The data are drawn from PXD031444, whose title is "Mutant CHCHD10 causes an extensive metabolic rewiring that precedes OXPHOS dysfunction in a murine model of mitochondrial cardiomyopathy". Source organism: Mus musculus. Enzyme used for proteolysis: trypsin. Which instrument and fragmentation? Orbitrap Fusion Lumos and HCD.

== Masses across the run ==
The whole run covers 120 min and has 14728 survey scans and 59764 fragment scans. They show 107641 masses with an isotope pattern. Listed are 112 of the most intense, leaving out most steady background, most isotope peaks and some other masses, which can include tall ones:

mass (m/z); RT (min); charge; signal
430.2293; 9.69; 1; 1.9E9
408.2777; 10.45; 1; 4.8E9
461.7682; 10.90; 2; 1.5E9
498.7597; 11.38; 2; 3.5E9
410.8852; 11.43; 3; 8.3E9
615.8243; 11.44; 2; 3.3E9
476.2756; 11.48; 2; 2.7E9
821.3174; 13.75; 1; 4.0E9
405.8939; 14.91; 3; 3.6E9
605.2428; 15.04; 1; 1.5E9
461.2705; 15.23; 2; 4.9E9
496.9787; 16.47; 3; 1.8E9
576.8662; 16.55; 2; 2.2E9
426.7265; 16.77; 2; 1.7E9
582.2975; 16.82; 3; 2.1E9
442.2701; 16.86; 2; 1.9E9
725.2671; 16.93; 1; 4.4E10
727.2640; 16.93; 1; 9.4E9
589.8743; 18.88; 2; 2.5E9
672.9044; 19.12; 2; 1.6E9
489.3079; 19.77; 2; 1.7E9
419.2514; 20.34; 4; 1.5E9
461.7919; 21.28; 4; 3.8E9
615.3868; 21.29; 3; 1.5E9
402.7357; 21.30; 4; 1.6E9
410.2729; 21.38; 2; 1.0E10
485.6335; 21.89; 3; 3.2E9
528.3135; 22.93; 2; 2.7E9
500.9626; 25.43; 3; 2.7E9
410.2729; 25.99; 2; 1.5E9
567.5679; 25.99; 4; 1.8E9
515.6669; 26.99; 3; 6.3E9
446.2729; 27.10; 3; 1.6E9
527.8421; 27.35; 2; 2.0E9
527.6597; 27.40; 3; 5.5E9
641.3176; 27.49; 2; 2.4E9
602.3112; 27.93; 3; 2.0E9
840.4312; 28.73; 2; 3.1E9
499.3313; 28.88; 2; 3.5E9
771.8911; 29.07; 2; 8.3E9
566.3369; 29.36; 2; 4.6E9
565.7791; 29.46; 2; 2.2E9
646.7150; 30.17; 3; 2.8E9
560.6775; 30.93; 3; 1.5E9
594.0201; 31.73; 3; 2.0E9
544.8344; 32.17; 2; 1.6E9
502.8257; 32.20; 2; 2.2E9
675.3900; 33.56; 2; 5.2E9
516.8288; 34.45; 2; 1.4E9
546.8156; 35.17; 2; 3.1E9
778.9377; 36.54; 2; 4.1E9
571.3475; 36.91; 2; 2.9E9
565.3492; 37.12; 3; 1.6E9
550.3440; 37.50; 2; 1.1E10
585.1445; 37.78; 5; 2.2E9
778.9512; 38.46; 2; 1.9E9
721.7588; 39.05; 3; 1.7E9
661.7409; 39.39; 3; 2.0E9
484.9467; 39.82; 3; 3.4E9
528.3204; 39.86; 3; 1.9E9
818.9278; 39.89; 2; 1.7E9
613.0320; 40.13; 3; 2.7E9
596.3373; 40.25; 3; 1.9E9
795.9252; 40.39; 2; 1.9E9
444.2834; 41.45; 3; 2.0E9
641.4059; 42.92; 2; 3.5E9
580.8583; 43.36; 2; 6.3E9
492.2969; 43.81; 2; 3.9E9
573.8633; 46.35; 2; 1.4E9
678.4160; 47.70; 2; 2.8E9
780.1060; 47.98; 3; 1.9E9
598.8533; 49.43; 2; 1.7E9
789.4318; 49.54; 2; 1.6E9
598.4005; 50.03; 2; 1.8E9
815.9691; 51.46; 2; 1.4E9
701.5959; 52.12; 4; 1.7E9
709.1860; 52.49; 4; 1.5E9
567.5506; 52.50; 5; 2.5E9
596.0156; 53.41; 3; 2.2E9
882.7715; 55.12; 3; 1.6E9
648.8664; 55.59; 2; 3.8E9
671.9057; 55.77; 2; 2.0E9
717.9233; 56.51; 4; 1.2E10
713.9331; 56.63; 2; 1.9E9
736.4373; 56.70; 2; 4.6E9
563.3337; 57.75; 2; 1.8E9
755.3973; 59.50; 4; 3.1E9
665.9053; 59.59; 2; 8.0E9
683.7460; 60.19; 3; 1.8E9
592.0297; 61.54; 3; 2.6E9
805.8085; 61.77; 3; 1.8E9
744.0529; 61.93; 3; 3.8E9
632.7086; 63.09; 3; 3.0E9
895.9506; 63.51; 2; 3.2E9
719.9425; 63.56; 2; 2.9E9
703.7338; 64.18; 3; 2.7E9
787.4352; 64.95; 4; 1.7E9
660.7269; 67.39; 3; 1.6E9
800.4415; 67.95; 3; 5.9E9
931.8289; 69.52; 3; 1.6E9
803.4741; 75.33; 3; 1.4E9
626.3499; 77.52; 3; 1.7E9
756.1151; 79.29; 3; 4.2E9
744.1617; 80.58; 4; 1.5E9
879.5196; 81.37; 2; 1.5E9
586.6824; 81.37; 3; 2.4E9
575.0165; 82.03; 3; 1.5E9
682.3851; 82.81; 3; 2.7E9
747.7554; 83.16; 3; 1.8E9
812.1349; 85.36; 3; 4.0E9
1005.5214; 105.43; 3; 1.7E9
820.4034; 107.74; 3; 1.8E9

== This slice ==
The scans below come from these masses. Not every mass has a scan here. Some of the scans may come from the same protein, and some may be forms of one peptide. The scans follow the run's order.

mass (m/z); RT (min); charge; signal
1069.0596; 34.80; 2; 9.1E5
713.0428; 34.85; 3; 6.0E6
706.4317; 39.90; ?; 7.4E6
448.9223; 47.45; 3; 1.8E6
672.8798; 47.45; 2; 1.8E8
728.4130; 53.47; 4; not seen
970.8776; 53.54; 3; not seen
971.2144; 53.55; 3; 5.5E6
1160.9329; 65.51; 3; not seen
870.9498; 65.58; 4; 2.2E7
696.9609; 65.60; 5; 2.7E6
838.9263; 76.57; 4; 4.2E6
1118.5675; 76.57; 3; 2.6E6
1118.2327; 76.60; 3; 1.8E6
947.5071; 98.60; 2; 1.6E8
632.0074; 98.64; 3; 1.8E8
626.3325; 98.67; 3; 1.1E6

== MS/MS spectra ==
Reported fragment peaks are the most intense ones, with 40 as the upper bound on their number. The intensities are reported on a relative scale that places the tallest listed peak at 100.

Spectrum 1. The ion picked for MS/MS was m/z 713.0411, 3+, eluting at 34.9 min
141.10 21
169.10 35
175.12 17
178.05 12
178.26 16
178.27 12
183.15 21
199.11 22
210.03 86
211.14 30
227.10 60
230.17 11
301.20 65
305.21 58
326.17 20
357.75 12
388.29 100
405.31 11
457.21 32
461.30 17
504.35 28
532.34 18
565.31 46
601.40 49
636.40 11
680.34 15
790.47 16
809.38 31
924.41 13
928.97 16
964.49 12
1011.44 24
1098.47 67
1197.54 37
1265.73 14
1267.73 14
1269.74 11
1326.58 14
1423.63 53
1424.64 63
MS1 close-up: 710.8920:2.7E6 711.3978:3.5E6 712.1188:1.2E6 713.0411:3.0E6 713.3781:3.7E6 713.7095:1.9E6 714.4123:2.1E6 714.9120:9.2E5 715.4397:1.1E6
Best match: LPAK[TMTpro]PEVSSDEDVQYR (confident)
Protein: Trifunctional enzyme subunit alpha, mitochondrial (Hadha, Q8BMS1)
Fragment matches:
175.12 → y1+
183.15 → a2+
211.14 → b2+
305.21 → cleaved tag
326.17 → PEV internal
357.75 → b4++
565.31 → y4+
601.40 → PAK[TMTpro] internal
680.34 → y5+
809.38 → y6+
924.41 → y7+
1011.44 → y8+
1098.47 → y9+
1197.54 → y10+
1326.58 → y11+
1423.63 → y12+
1424.64 → y12+ isotope

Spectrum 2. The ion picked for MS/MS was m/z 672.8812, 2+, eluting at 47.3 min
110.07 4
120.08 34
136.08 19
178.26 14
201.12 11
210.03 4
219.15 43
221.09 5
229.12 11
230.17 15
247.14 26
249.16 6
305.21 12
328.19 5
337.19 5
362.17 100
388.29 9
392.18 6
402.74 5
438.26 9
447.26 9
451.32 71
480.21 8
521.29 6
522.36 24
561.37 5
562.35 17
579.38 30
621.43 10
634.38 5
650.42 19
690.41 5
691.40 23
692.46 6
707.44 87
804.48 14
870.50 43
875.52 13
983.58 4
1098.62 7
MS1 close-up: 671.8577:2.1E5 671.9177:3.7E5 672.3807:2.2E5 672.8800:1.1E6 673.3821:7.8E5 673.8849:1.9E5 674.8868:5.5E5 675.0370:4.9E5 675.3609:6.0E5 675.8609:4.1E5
Best match: FVDLYGAQK[TMTpro] (confident)
Protein: Trifunctional enzyme subunit alpha, mitochondrial (Hadha, Q8BMS1)
Fragment matches:
120.08 → imm F
136.08 → imm Y
201.12 → DL-CO internal
219.15 → a2+
221.09 → YG internal
229.12 → DL internal
247.14 → b2+
305.21 → cleaved tag
328.19 → VDL internal
362.17 → b3+
392.18 → DLY internal
451.32 → y1+
561.37 → y2-H2O+
562.35 → y2-NH3+
579.38 → y2+
650.42 → y3+
690.41 → y4-NH3+
707.44 → y4+
870.50 → y5+
983.58 → y6+
1098.62 → y7+

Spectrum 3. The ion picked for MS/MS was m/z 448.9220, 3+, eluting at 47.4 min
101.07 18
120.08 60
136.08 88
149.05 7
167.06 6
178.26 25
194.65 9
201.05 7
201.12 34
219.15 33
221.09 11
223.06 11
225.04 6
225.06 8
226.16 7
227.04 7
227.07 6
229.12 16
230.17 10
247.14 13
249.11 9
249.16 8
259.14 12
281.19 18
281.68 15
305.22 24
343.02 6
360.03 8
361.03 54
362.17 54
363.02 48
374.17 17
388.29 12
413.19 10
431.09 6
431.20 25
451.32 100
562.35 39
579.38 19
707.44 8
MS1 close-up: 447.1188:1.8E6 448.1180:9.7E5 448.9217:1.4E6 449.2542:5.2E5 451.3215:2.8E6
The same neutral mass as scan 2, in a different charge state and at about the same time. The peaks in common include that scan's b2+, b3+, y1+, y2+ and y4+.
Best match: FVDLYGAQK[TMTpro] (confident)
Protein: Trifunctional enzyme subunit alpha, mitochondrial (Hadha, Q8BMS1)
Fragment matches:
101.07 → imm Q
120.08 → imm F
136.08 → imm Y
201.12 → DL-CO internal
219.15 → a2+
221.09 → YG internal
226.16 → y1++
229.12 → DL internal
247.14 → b2+
281.68 → y2-NH3++
305.22 → cleaved tag
362.17 → b3+
451.32 → y1+
562.35 → y2-NH3+
579.38 → y2+
707.44 → y4+

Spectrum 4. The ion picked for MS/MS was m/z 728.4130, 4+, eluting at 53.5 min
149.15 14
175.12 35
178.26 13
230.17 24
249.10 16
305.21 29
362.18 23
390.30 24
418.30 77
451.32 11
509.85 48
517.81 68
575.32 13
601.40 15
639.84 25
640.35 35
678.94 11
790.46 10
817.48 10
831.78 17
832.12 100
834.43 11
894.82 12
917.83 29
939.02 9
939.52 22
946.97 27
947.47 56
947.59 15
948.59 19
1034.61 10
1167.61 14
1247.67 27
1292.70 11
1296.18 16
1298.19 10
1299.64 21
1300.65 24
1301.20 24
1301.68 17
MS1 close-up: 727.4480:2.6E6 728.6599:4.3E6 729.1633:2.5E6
Best match: [TMTpro]-LPAK[TMTpro]PEVSSDEDVQYRVITR (fairly confident)
Protein: Trifunctional enzyme subunit alpha, mitochondrial (Hadha, Q8BMS1)
Fragment matches:
175.12 → y1+
305.21 → cleaved tag
390.30 → a1+
418.30 → b1+
509.85 → b4++
517.81 → y8++
575.32 → y9++
601.40 → PAK[TMTpro] internal
639.84 → y10++
640.35 → y10++ isotope
790.46 → y6-NH3+
831.78 → y19+++
946.97 → y16++
947.47 → y16++ isotope
1034.61 → y8+

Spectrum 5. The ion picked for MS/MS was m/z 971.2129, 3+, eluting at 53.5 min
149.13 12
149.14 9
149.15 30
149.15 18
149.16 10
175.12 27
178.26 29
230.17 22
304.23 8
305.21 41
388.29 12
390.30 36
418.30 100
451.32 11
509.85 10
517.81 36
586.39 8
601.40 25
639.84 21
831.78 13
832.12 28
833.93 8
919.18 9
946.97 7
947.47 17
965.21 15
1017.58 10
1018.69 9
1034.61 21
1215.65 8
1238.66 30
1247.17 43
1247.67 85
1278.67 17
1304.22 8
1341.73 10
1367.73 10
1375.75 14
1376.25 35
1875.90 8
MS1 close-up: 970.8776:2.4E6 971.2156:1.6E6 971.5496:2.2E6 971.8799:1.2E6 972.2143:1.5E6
Best match: [TMTpro]-LPAK[TMTpro]PEVSSDEDVQYRVITR as its M+1 isotope (fairly confident)
Protein: Trifunctional enzyme subunit alpha, mitochondrial (Hadha, Q8BMS1)
Fragment matches:
175.12 → y1+
305.21 → cleaved tag
390.30 → a1+
418.30 → b1+
509.85 → b4++
517.81 → y8++
586.39 → b3+
601.40 → PAK[TMTpro] internal
639.84 → y10++
831.78 → y19+++
832.12 → y19+++ isotope
833.93 → y14++
946.97 → y16++
947.47 → y16++ isotope
965.21 → precursor-NH3+++
1017.58 → y8-NH3+
1018.69 → b4+
1034.61 → y8+
1238.66 → y19-NH3++
1247.17 → y19++
1247.67 → y19++ isotope
1278.67 → y10+
1875.90 → y16-NH3+

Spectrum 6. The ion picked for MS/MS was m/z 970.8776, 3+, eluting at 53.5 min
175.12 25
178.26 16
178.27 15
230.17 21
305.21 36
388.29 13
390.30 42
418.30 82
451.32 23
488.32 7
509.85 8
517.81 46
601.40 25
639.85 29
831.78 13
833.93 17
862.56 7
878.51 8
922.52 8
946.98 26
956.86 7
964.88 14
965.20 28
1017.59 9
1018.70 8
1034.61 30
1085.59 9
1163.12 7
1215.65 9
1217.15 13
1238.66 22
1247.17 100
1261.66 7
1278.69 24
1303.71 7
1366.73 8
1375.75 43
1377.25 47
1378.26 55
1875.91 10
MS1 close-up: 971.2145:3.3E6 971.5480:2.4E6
The same neutral mass as scan 4, at another charge and at about the same time. The peaks in common include that scan's b1+, b4++, y1+, y8+, y8++, y10++, y16++ and y19+++.
Best match: [TMTpro]-LPAK[TMTpro]PEVSSDEDVQYRVITR (fairly confident)
Protein: Trifunctional enzyme subunit alpha, mitochondrial (Hadha, Q8BMS1)
Fragment matches:
175.12 → y1+
305.21 → cleaved tag
390.30 → a1+
418.30 → b1+
488.32 → y4+
509.85 → b4++
517.81 → y8++
601.40 → PAK[TMTpro] internal
639.85 → y10++
831.78 → y19+++
833.93 → y14++
946.98 → y16++
964.88 → precursor-H2O+++
965.20 → precursor-NH3+++
1017.59 → y8-NH3+
1018.70 → b4+
1034.61 → y8+
1163.12 → y17++
1238.66 → y19-NH3++
1247.17 → y19++
1261.66 → y10-NH3+
1278.69 → y10+
1875.91 → y16-NH3+

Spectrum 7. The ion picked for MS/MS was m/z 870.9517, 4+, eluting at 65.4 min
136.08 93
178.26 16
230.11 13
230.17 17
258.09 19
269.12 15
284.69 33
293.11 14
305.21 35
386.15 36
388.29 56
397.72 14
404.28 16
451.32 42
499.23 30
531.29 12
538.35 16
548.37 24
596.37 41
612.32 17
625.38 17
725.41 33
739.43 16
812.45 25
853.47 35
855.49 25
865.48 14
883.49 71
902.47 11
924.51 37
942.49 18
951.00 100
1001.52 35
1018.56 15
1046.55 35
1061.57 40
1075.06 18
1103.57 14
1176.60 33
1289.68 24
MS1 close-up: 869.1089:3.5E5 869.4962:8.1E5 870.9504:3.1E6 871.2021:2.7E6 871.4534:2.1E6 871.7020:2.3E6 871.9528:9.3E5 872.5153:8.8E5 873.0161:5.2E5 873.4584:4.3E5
Best match: K[TMTpro]YESAYGTQFTPC[Carbamidomethyl]QLLLDHANNSSK[TMTpro] (confident)
Protein: Trifunctional enzyme subunit alpha, mitochondrial (Hadha, Q8BMS1)
Fragment matches:
136.08 → imm Y
230.11 → TQ internal
258.09 → PC[Carbamidomethyl] internal
293.11 → YE internal
305.21 → cleaved tag
386.15 → PC[Carbamidomethyl]Q internal
397.72 → b4-H2O++
451.32 → y1+
499.23 → PC[Carbamidomethyl]QL internal
531.29 → y7++
538.35 → y2+
596.37 → b2+
612.32 → PC[Carbamidomethyl]QLL internal
625.38 → y3+
725.41 → b3+
739.43 → y4+
812.45 → b4+
853.47 → y5+
855.49 → a5+
865.48 → b5-H2O+
883.49 → b5+
902.47 → y13++
924.51 → y6+
942.49 → y14-NH3++
951.00 → y14++
1001.52 → y15++
1018.56 → a6+
1046.55 → b6+
1061.57 → y7+
1075.06 → y16++
1103.57 → b7+
1176.60 → y8+
1289.68 → y9+

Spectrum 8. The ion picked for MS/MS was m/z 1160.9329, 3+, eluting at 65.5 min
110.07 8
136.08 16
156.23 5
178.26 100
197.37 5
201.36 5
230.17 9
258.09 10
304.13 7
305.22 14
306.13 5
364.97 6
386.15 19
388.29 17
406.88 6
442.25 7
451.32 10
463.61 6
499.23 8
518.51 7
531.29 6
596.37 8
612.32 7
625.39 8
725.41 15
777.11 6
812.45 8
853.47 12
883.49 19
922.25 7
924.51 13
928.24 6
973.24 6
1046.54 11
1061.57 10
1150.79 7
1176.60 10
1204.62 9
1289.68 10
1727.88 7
The same neutral mass as scan 7, in a different charge state and at about the same time. The peaks in common include scan 7's y1+, y3+, y5+, y6+, y7+, y7++, y8+ and y9+.
Best match: K[TMTpro]YESAYGTQFTPC[Carbamidomethyl]QLLLDHANNSSK[TMTpro] (fairly confident)
Protein: Trifunctional enzyme subunit alpha, mitochondrial (Hadha, Q8BMS1)
Fragment matches:
110.07 → imm H
136.08 → imm Y
305.22 → cleaved tag
386.15 → PC[Carbamidomethyl]Q internal
442.25 → b5++
451.32 → y1+
499.23 → PC[Carbamidomethyl]QL internal
531.29 → y7++
596.37 → b2+
612.32 → PC[Carbamidomethyl]QLL internal
625.39 → y3+
725.41 → b3+
812.45 → b4+
853.47 → y5+
883.49 → b5+
924.51 → y6+
1046.54 → b6+
1061.57 → y7+
1176.60 → y8+
1204.62 → b8+
1289.68 → y9+

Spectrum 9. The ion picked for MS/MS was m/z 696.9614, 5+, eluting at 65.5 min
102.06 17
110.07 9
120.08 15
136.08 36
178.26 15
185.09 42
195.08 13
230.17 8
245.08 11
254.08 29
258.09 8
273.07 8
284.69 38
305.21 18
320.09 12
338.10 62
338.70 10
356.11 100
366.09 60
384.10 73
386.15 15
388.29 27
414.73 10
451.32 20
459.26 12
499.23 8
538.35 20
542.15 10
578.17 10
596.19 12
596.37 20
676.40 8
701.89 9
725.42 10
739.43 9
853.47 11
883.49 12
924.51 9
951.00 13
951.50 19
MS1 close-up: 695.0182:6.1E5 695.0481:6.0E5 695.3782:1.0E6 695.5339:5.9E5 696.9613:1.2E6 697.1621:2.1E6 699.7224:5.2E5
Same neutral mass as scan 8, at another charge and at about the same time. Recurring here: scan 8's b2+, b3+, b5+, y1+, y5+ and y6+.
Best match: K[TMTpro]YESAYGTQFTPC[Carbamidomethyl]QLLLDHANNSSK[TMTpro] (leaning) or [TMTpro]-KYESAYGTQFTPC[Carbamidomethyl]QLLLDHANNSSK[TMTpro] (doubtful)
Same sequence; the site is what is uncertain.
Protein: Trifunctional enzyme subunit alpha, mitochondrial (Hadha, Q8BMS1)
Fragment matches under the best match:
102.06 → imm E
110.07 → imm H
120.08 → imm F
136.08 → imm Y
305.21 → cleaved tag
386.15 → PC[Carbamidomethyl]Q internal
451.32 → y1+
499.23 → PC[Carbamidomethyl]QL internal
538.35 → y2+
596.37 → b2+
701.89 → y10++
725.42 → b3+
739.43 → y4+
853.47 → y5+
883.49 → b5+
924.51 → y6+
951.00 → y14++
951.50 → y14++ isotope

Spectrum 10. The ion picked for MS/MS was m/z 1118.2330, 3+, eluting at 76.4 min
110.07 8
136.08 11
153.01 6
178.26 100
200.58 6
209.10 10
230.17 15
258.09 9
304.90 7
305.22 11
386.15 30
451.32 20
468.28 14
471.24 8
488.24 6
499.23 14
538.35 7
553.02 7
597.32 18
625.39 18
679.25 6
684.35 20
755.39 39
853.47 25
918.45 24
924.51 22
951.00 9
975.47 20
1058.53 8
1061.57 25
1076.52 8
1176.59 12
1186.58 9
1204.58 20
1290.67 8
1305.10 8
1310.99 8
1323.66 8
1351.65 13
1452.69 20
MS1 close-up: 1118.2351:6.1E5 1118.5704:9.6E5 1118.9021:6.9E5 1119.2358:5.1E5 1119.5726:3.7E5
Against scan 8, the neutral mass is about 128.10 Da lighter. The peaks in common include that scan's y1+, y3+, y5+, y6+, y7+ and y8+. Moved by the same mass: that scan's b2+ to 468.28 (b1+ here), b3+ to 597.32 (b2+ here), b4+ to 684.35 (b3+ here), b5+ to 755.39 (b4+ here), b6+ to 918.45 (b5+ here).
Best match: [TMTpro]-YESAYGTQFTPC[Carbamidomethyl]QLLLDHANNSSK[TMTpro] (confident)
Protein: Trifunctional enzyme subunit alpha, mitochondrial (Hadha, Q8BMS1)
Fragment matches:
110.07 → imm H
136.08 → imm Y
209.10 → HA internal
258.09 → PC[Carbamidomethyl] internal
305.22 → cleaved tag
386.15 → PC[Carbamidomethyl]Q internal
451.32 → y1+
468.28 → b1+
499.23 → PC[Carbamidomethyl]QL internal
538.35 → y2+
597.32 → b2+
625.39 → y3+
684.35 → b3+
755.39 → b4+
853.47 → y5+
918.45 → b5+
924.51 → y6+
951.00 → y14++
975.47 → b6+
1061.57 → y7+
1076.52 → b7+
1176.59 → y8+
1186.58 → b8-H2O+
1204.58 → b8+
1323.66 → a9+
1351.65 → b9+
1452.69 → b10+

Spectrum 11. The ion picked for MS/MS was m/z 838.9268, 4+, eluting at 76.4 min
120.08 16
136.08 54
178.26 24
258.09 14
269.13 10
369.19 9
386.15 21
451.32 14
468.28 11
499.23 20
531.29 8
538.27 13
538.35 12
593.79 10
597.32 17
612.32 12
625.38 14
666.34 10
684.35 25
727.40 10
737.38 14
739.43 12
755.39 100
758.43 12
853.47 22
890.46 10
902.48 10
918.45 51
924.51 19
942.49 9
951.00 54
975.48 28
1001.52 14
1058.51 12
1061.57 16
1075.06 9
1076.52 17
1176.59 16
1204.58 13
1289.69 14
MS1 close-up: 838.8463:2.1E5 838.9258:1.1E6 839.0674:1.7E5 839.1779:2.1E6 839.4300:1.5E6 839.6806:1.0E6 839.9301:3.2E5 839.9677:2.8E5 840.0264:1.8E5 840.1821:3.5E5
Same neutral mass as scan 10, in a different charge state and at about the same time. The peaks in common include scan 10's y1+, y2+, y3+, y5+, y6+, y7+, y8+ and y14++.
Best match: [TMTpro]-YESAYGTQFTPC[Carbamidomethyl]QLLLDHANNSSK[TMTpro] (confident)
Protein: Trifunctional enzyme subunit alpha, mitochondrial (Hadha, Q8BMS1)
Fragment matches:
120.08 → imm F
136.08 → imm Y
258.09 → PC[Carbamidomethyl] internal
386.15 → PC[Carbamidomethyl]Q internal
451.32 → y1+
468.28 → b1+
499.23 → PC[Carbamidomethyl]QL internal
531.29 → y7++
538.35 → y2+
597.32 → b2+
612.32 → PC[Carbamidomethyl]QLL internal
625.38 → y3+
666.34 → b3-H2O+
684.35 → b3+
727.40 → a4+
737.38 → b4-H2O+
739.43 → y4+
755.39 → b4+
758.43 → y11++
853.47 → y5+
890.46 → a5+
902.48 → y13++
918.45 → b5+
924.51 → y6+
942.49 → y14-NH3++
951.00 → y14++
975.48 → b6+
1001.52 → y15++
1058.51 → b7-H2O+
1061.57 → y7+
1075.06 → y16++
1076.52 → b7+
1176.59 → y8+
1204.58 → b8+
1289.69 → y9+

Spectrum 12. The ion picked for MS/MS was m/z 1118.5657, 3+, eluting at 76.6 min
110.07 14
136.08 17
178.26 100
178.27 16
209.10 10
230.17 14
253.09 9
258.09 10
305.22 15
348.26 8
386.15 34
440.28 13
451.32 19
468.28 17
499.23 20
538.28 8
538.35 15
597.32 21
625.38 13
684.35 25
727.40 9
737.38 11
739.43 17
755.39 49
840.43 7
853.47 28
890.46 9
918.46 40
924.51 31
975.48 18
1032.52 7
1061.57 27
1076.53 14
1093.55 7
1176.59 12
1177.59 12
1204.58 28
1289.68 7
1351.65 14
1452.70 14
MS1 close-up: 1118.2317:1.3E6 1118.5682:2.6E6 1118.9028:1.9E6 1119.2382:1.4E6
Best match: [TMTpro]-YESAYGTQFTPC[Carbamidomethyl]QLLLDHANNSSK[TMTpro] as its M+1 isotope (confident)
Protein: Trifunctional enzyme subunit alpha, mitochondrial (Hadha, Q8BMS1)
Fragment matches:
110.07 → imm H
136.08 → imm Y
209.10 → HA internal
253.09 → DH internal
258.09 → PC[Carbamidomethyl] internal
305.22 → cleaved tag
386.15 → PC[Carbamidomethyl]Q internal
440.28 → a1+
451.32 → y1+
468.28 → b1+
499.23 → PC[Carbamidomethyl]QL internal
538.35 → y2+
597.32 → b2+
625.38 → y3+
684.35 → b3+
727.40 → a4+
737.38 → b4-H2O+
739.43 → y4+
755.39 → b4+
853.47 → y5+
890.46 → a5+
918.46 → b5+
924.51 → y6+
975.48 → b6+
1061.57 → y7+
1076.53 → b7+
1176.59 → y8+
1177.59 → y8+ isotope
1204.58 → b8+
1289.68 → y9+
1351.65 → b9+
1452.70 → b10+

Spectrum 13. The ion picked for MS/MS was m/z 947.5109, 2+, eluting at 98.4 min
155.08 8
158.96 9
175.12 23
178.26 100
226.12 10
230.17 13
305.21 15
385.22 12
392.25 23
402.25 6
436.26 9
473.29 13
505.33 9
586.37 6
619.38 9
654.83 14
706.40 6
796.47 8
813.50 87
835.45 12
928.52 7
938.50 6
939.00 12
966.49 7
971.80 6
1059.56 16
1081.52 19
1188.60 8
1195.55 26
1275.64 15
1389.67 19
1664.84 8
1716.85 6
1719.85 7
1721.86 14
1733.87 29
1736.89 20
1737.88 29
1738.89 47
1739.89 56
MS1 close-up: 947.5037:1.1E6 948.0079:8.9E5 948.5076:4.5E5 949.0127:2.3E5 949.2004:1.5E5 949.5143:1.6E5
Best match: [TMTpro]-SLNSEMDNILANLR (confident)
Protein: Trifunctional enzyme subunit alpha, mitochondrial (Hadha, Q8BMS1)
Fragment matches:
175.12 → y1+
305.21 → cleaved tag
385.22 → y3-NH3+
392.25 → b1+
402.25 → y3+
473.29 → y4+
505.33 → b2+
586.37 → y5+
619.38 → b3+
706.40 → b4+
796.47 → y7-NH3+
813.50 → y7+
835.45 → b5+
928.52 → y8+
938.50 → precursor-H2O++
939.00 → precursor-NH3++
966.49 → b6+
1059.56 → y9+
1081.52 → b7+
1188.60 → y10+
1195.55 → b8+
1275.64 → y11+
1389.67 → y12+

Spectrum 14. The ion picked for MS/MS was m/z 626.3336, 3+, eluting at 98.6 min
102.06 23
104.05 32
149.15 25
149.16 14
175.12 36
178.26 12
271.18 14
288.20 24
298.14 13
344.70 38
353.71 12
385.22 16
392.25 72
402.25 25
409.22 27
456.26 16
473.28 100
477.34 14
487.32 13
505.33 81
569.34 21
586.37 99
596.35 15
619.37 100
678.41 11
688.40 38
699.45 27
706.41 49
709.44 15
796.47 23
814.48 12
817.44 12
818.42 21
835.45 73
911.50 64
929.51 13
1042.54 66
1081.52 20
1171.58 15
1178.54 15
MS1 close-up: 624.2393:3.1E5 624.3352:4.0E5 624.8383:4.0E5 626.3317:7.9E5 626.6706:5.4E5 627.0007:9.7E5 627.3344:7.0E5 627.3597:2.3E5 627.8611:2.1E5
Relative to scan 13, this peptide measures about 17.03 Da lighter. Recurring here: that scan's b3+, b4+, b5+, b7+, y1+, y3+, y4+ and y5+. Moved by the same mass: that scan's b8+ to 1178.54, y7+ to 796.47, y8+ to 911.50, y9+ to 1042.54, y10+ to 1171.58.
Best match: [TMTpro]-SLNSEMDN[Ammonia-loss]ILANLR (leaning)
Protein: Trifunctional enzyme subunit alpha, mitochondrial (Hadha, Q8BMS1), if the peptide is right
Fragment matches:
102.06 → imm E
104.05 → imm M
175.12 → y1+
271.18 → y2-NH3+
288.20 → y2+
385.22 → y3-NH3+
392.25 → b1+
402.25 → y3+
473.28 → y4+
477.34 → a2+
487.32 → b2-H2O+
505.33 → b2+
569.34 → y5-NH3+
586.37 → y5+
619.37 → b3+
678.41 → a4+
688.40 → b4-H2O+
699.45 → y6+
706.41 → b4+
796.47 → y7+
817.44 → b5-H2O+
818.42 → b5-NH3+
835.45 → b5+
911.50 → y8+
1042.54 → y9+
1081.52 → b7+
1171.58 → y10+
1178.54 → b8+

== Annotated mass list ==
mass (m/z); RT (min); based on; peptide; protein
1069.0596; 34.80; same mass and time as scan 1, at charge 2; LPAK[TMTpro]PEVSSDEDVQYR; Hadha
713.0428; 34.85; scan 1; LPAK[TMTpro]PEVSSDEDVQYR; Hadha
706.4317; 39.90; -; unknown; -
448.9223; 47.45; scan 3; FVDLYGAQK[TMTpro]; Hadha
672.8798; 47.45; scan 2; FVDLYGAQK[TMTpro]; Hadha
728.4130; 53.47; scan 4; [TMTpro]-LPAK[TMTpro]PEVSSDEDVQYRVITR; Hadha
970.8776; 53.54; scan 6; [TMTpro]-LPAK[TMTpro]PEVSSDEDVQYRVITR; Hadha
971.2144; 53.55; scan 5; [TMTpro]-LPAK[TMTpro]PEVSSDEDVQYRVITR as its M+1 isotope; Hadha
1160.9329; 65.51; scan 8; K[TMTpro]YESAYGTQFTPC[Carbamidomethyl]QLLLDHANNSSK[TMTpro]; Hadha
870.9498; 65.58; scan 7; K[TMTpro]YESAYGTQFTPC[Carbamidomethyl]QLLLDHANNSSK[TMTpro]; Hadha
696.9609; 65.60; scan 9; K[TMTpro]YESAYGTQFTPC[Carbamidomethyl]QLLLDHANNSSK[TMTpro] (site uncertain); Hadha
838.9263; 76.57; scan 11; [TMTpro]-YESAYGTQFTPC[Carbamidomethyl]QLLLDHANNSSK[TMTpro]; Hadha
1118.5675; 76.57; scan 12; [TMTpro]-YESAYGTQFTPC[Carbamidomethyl]QLLLDHANNSSK[TMTpro] as its M+1 isotope; Hadha
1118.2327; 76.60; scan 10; [TMTpro]-YESAYGTQFTPC[Carbamidomethyl]QLLLDHANNSSK[TMTpro]; Hadha
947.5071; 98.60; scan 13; [TMTpro]-SLNSEMDNILANLR; Hadha
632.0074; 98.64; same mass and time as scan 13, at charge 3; [TMTpro]-SLNSEMDNILANLR; Hadha
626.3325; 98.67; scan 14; [TMTpro]-SLNSEMDN[Ammonia-loss]ILANLR (uncertain); Hadha, if the peptide is right

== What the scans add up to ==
- Scans 1, 2, 3, 4, 5, 6, 7, 8, 9, 10, 11, 12 and 13: 6 peptides of Trifunctional enzyme subunit alpha, mitochondrial (Hadha, Q8BMS1). These scans cover residues 647-680, 720-728 and 735-759 of its 763 residues. Scan 14 may belong here too.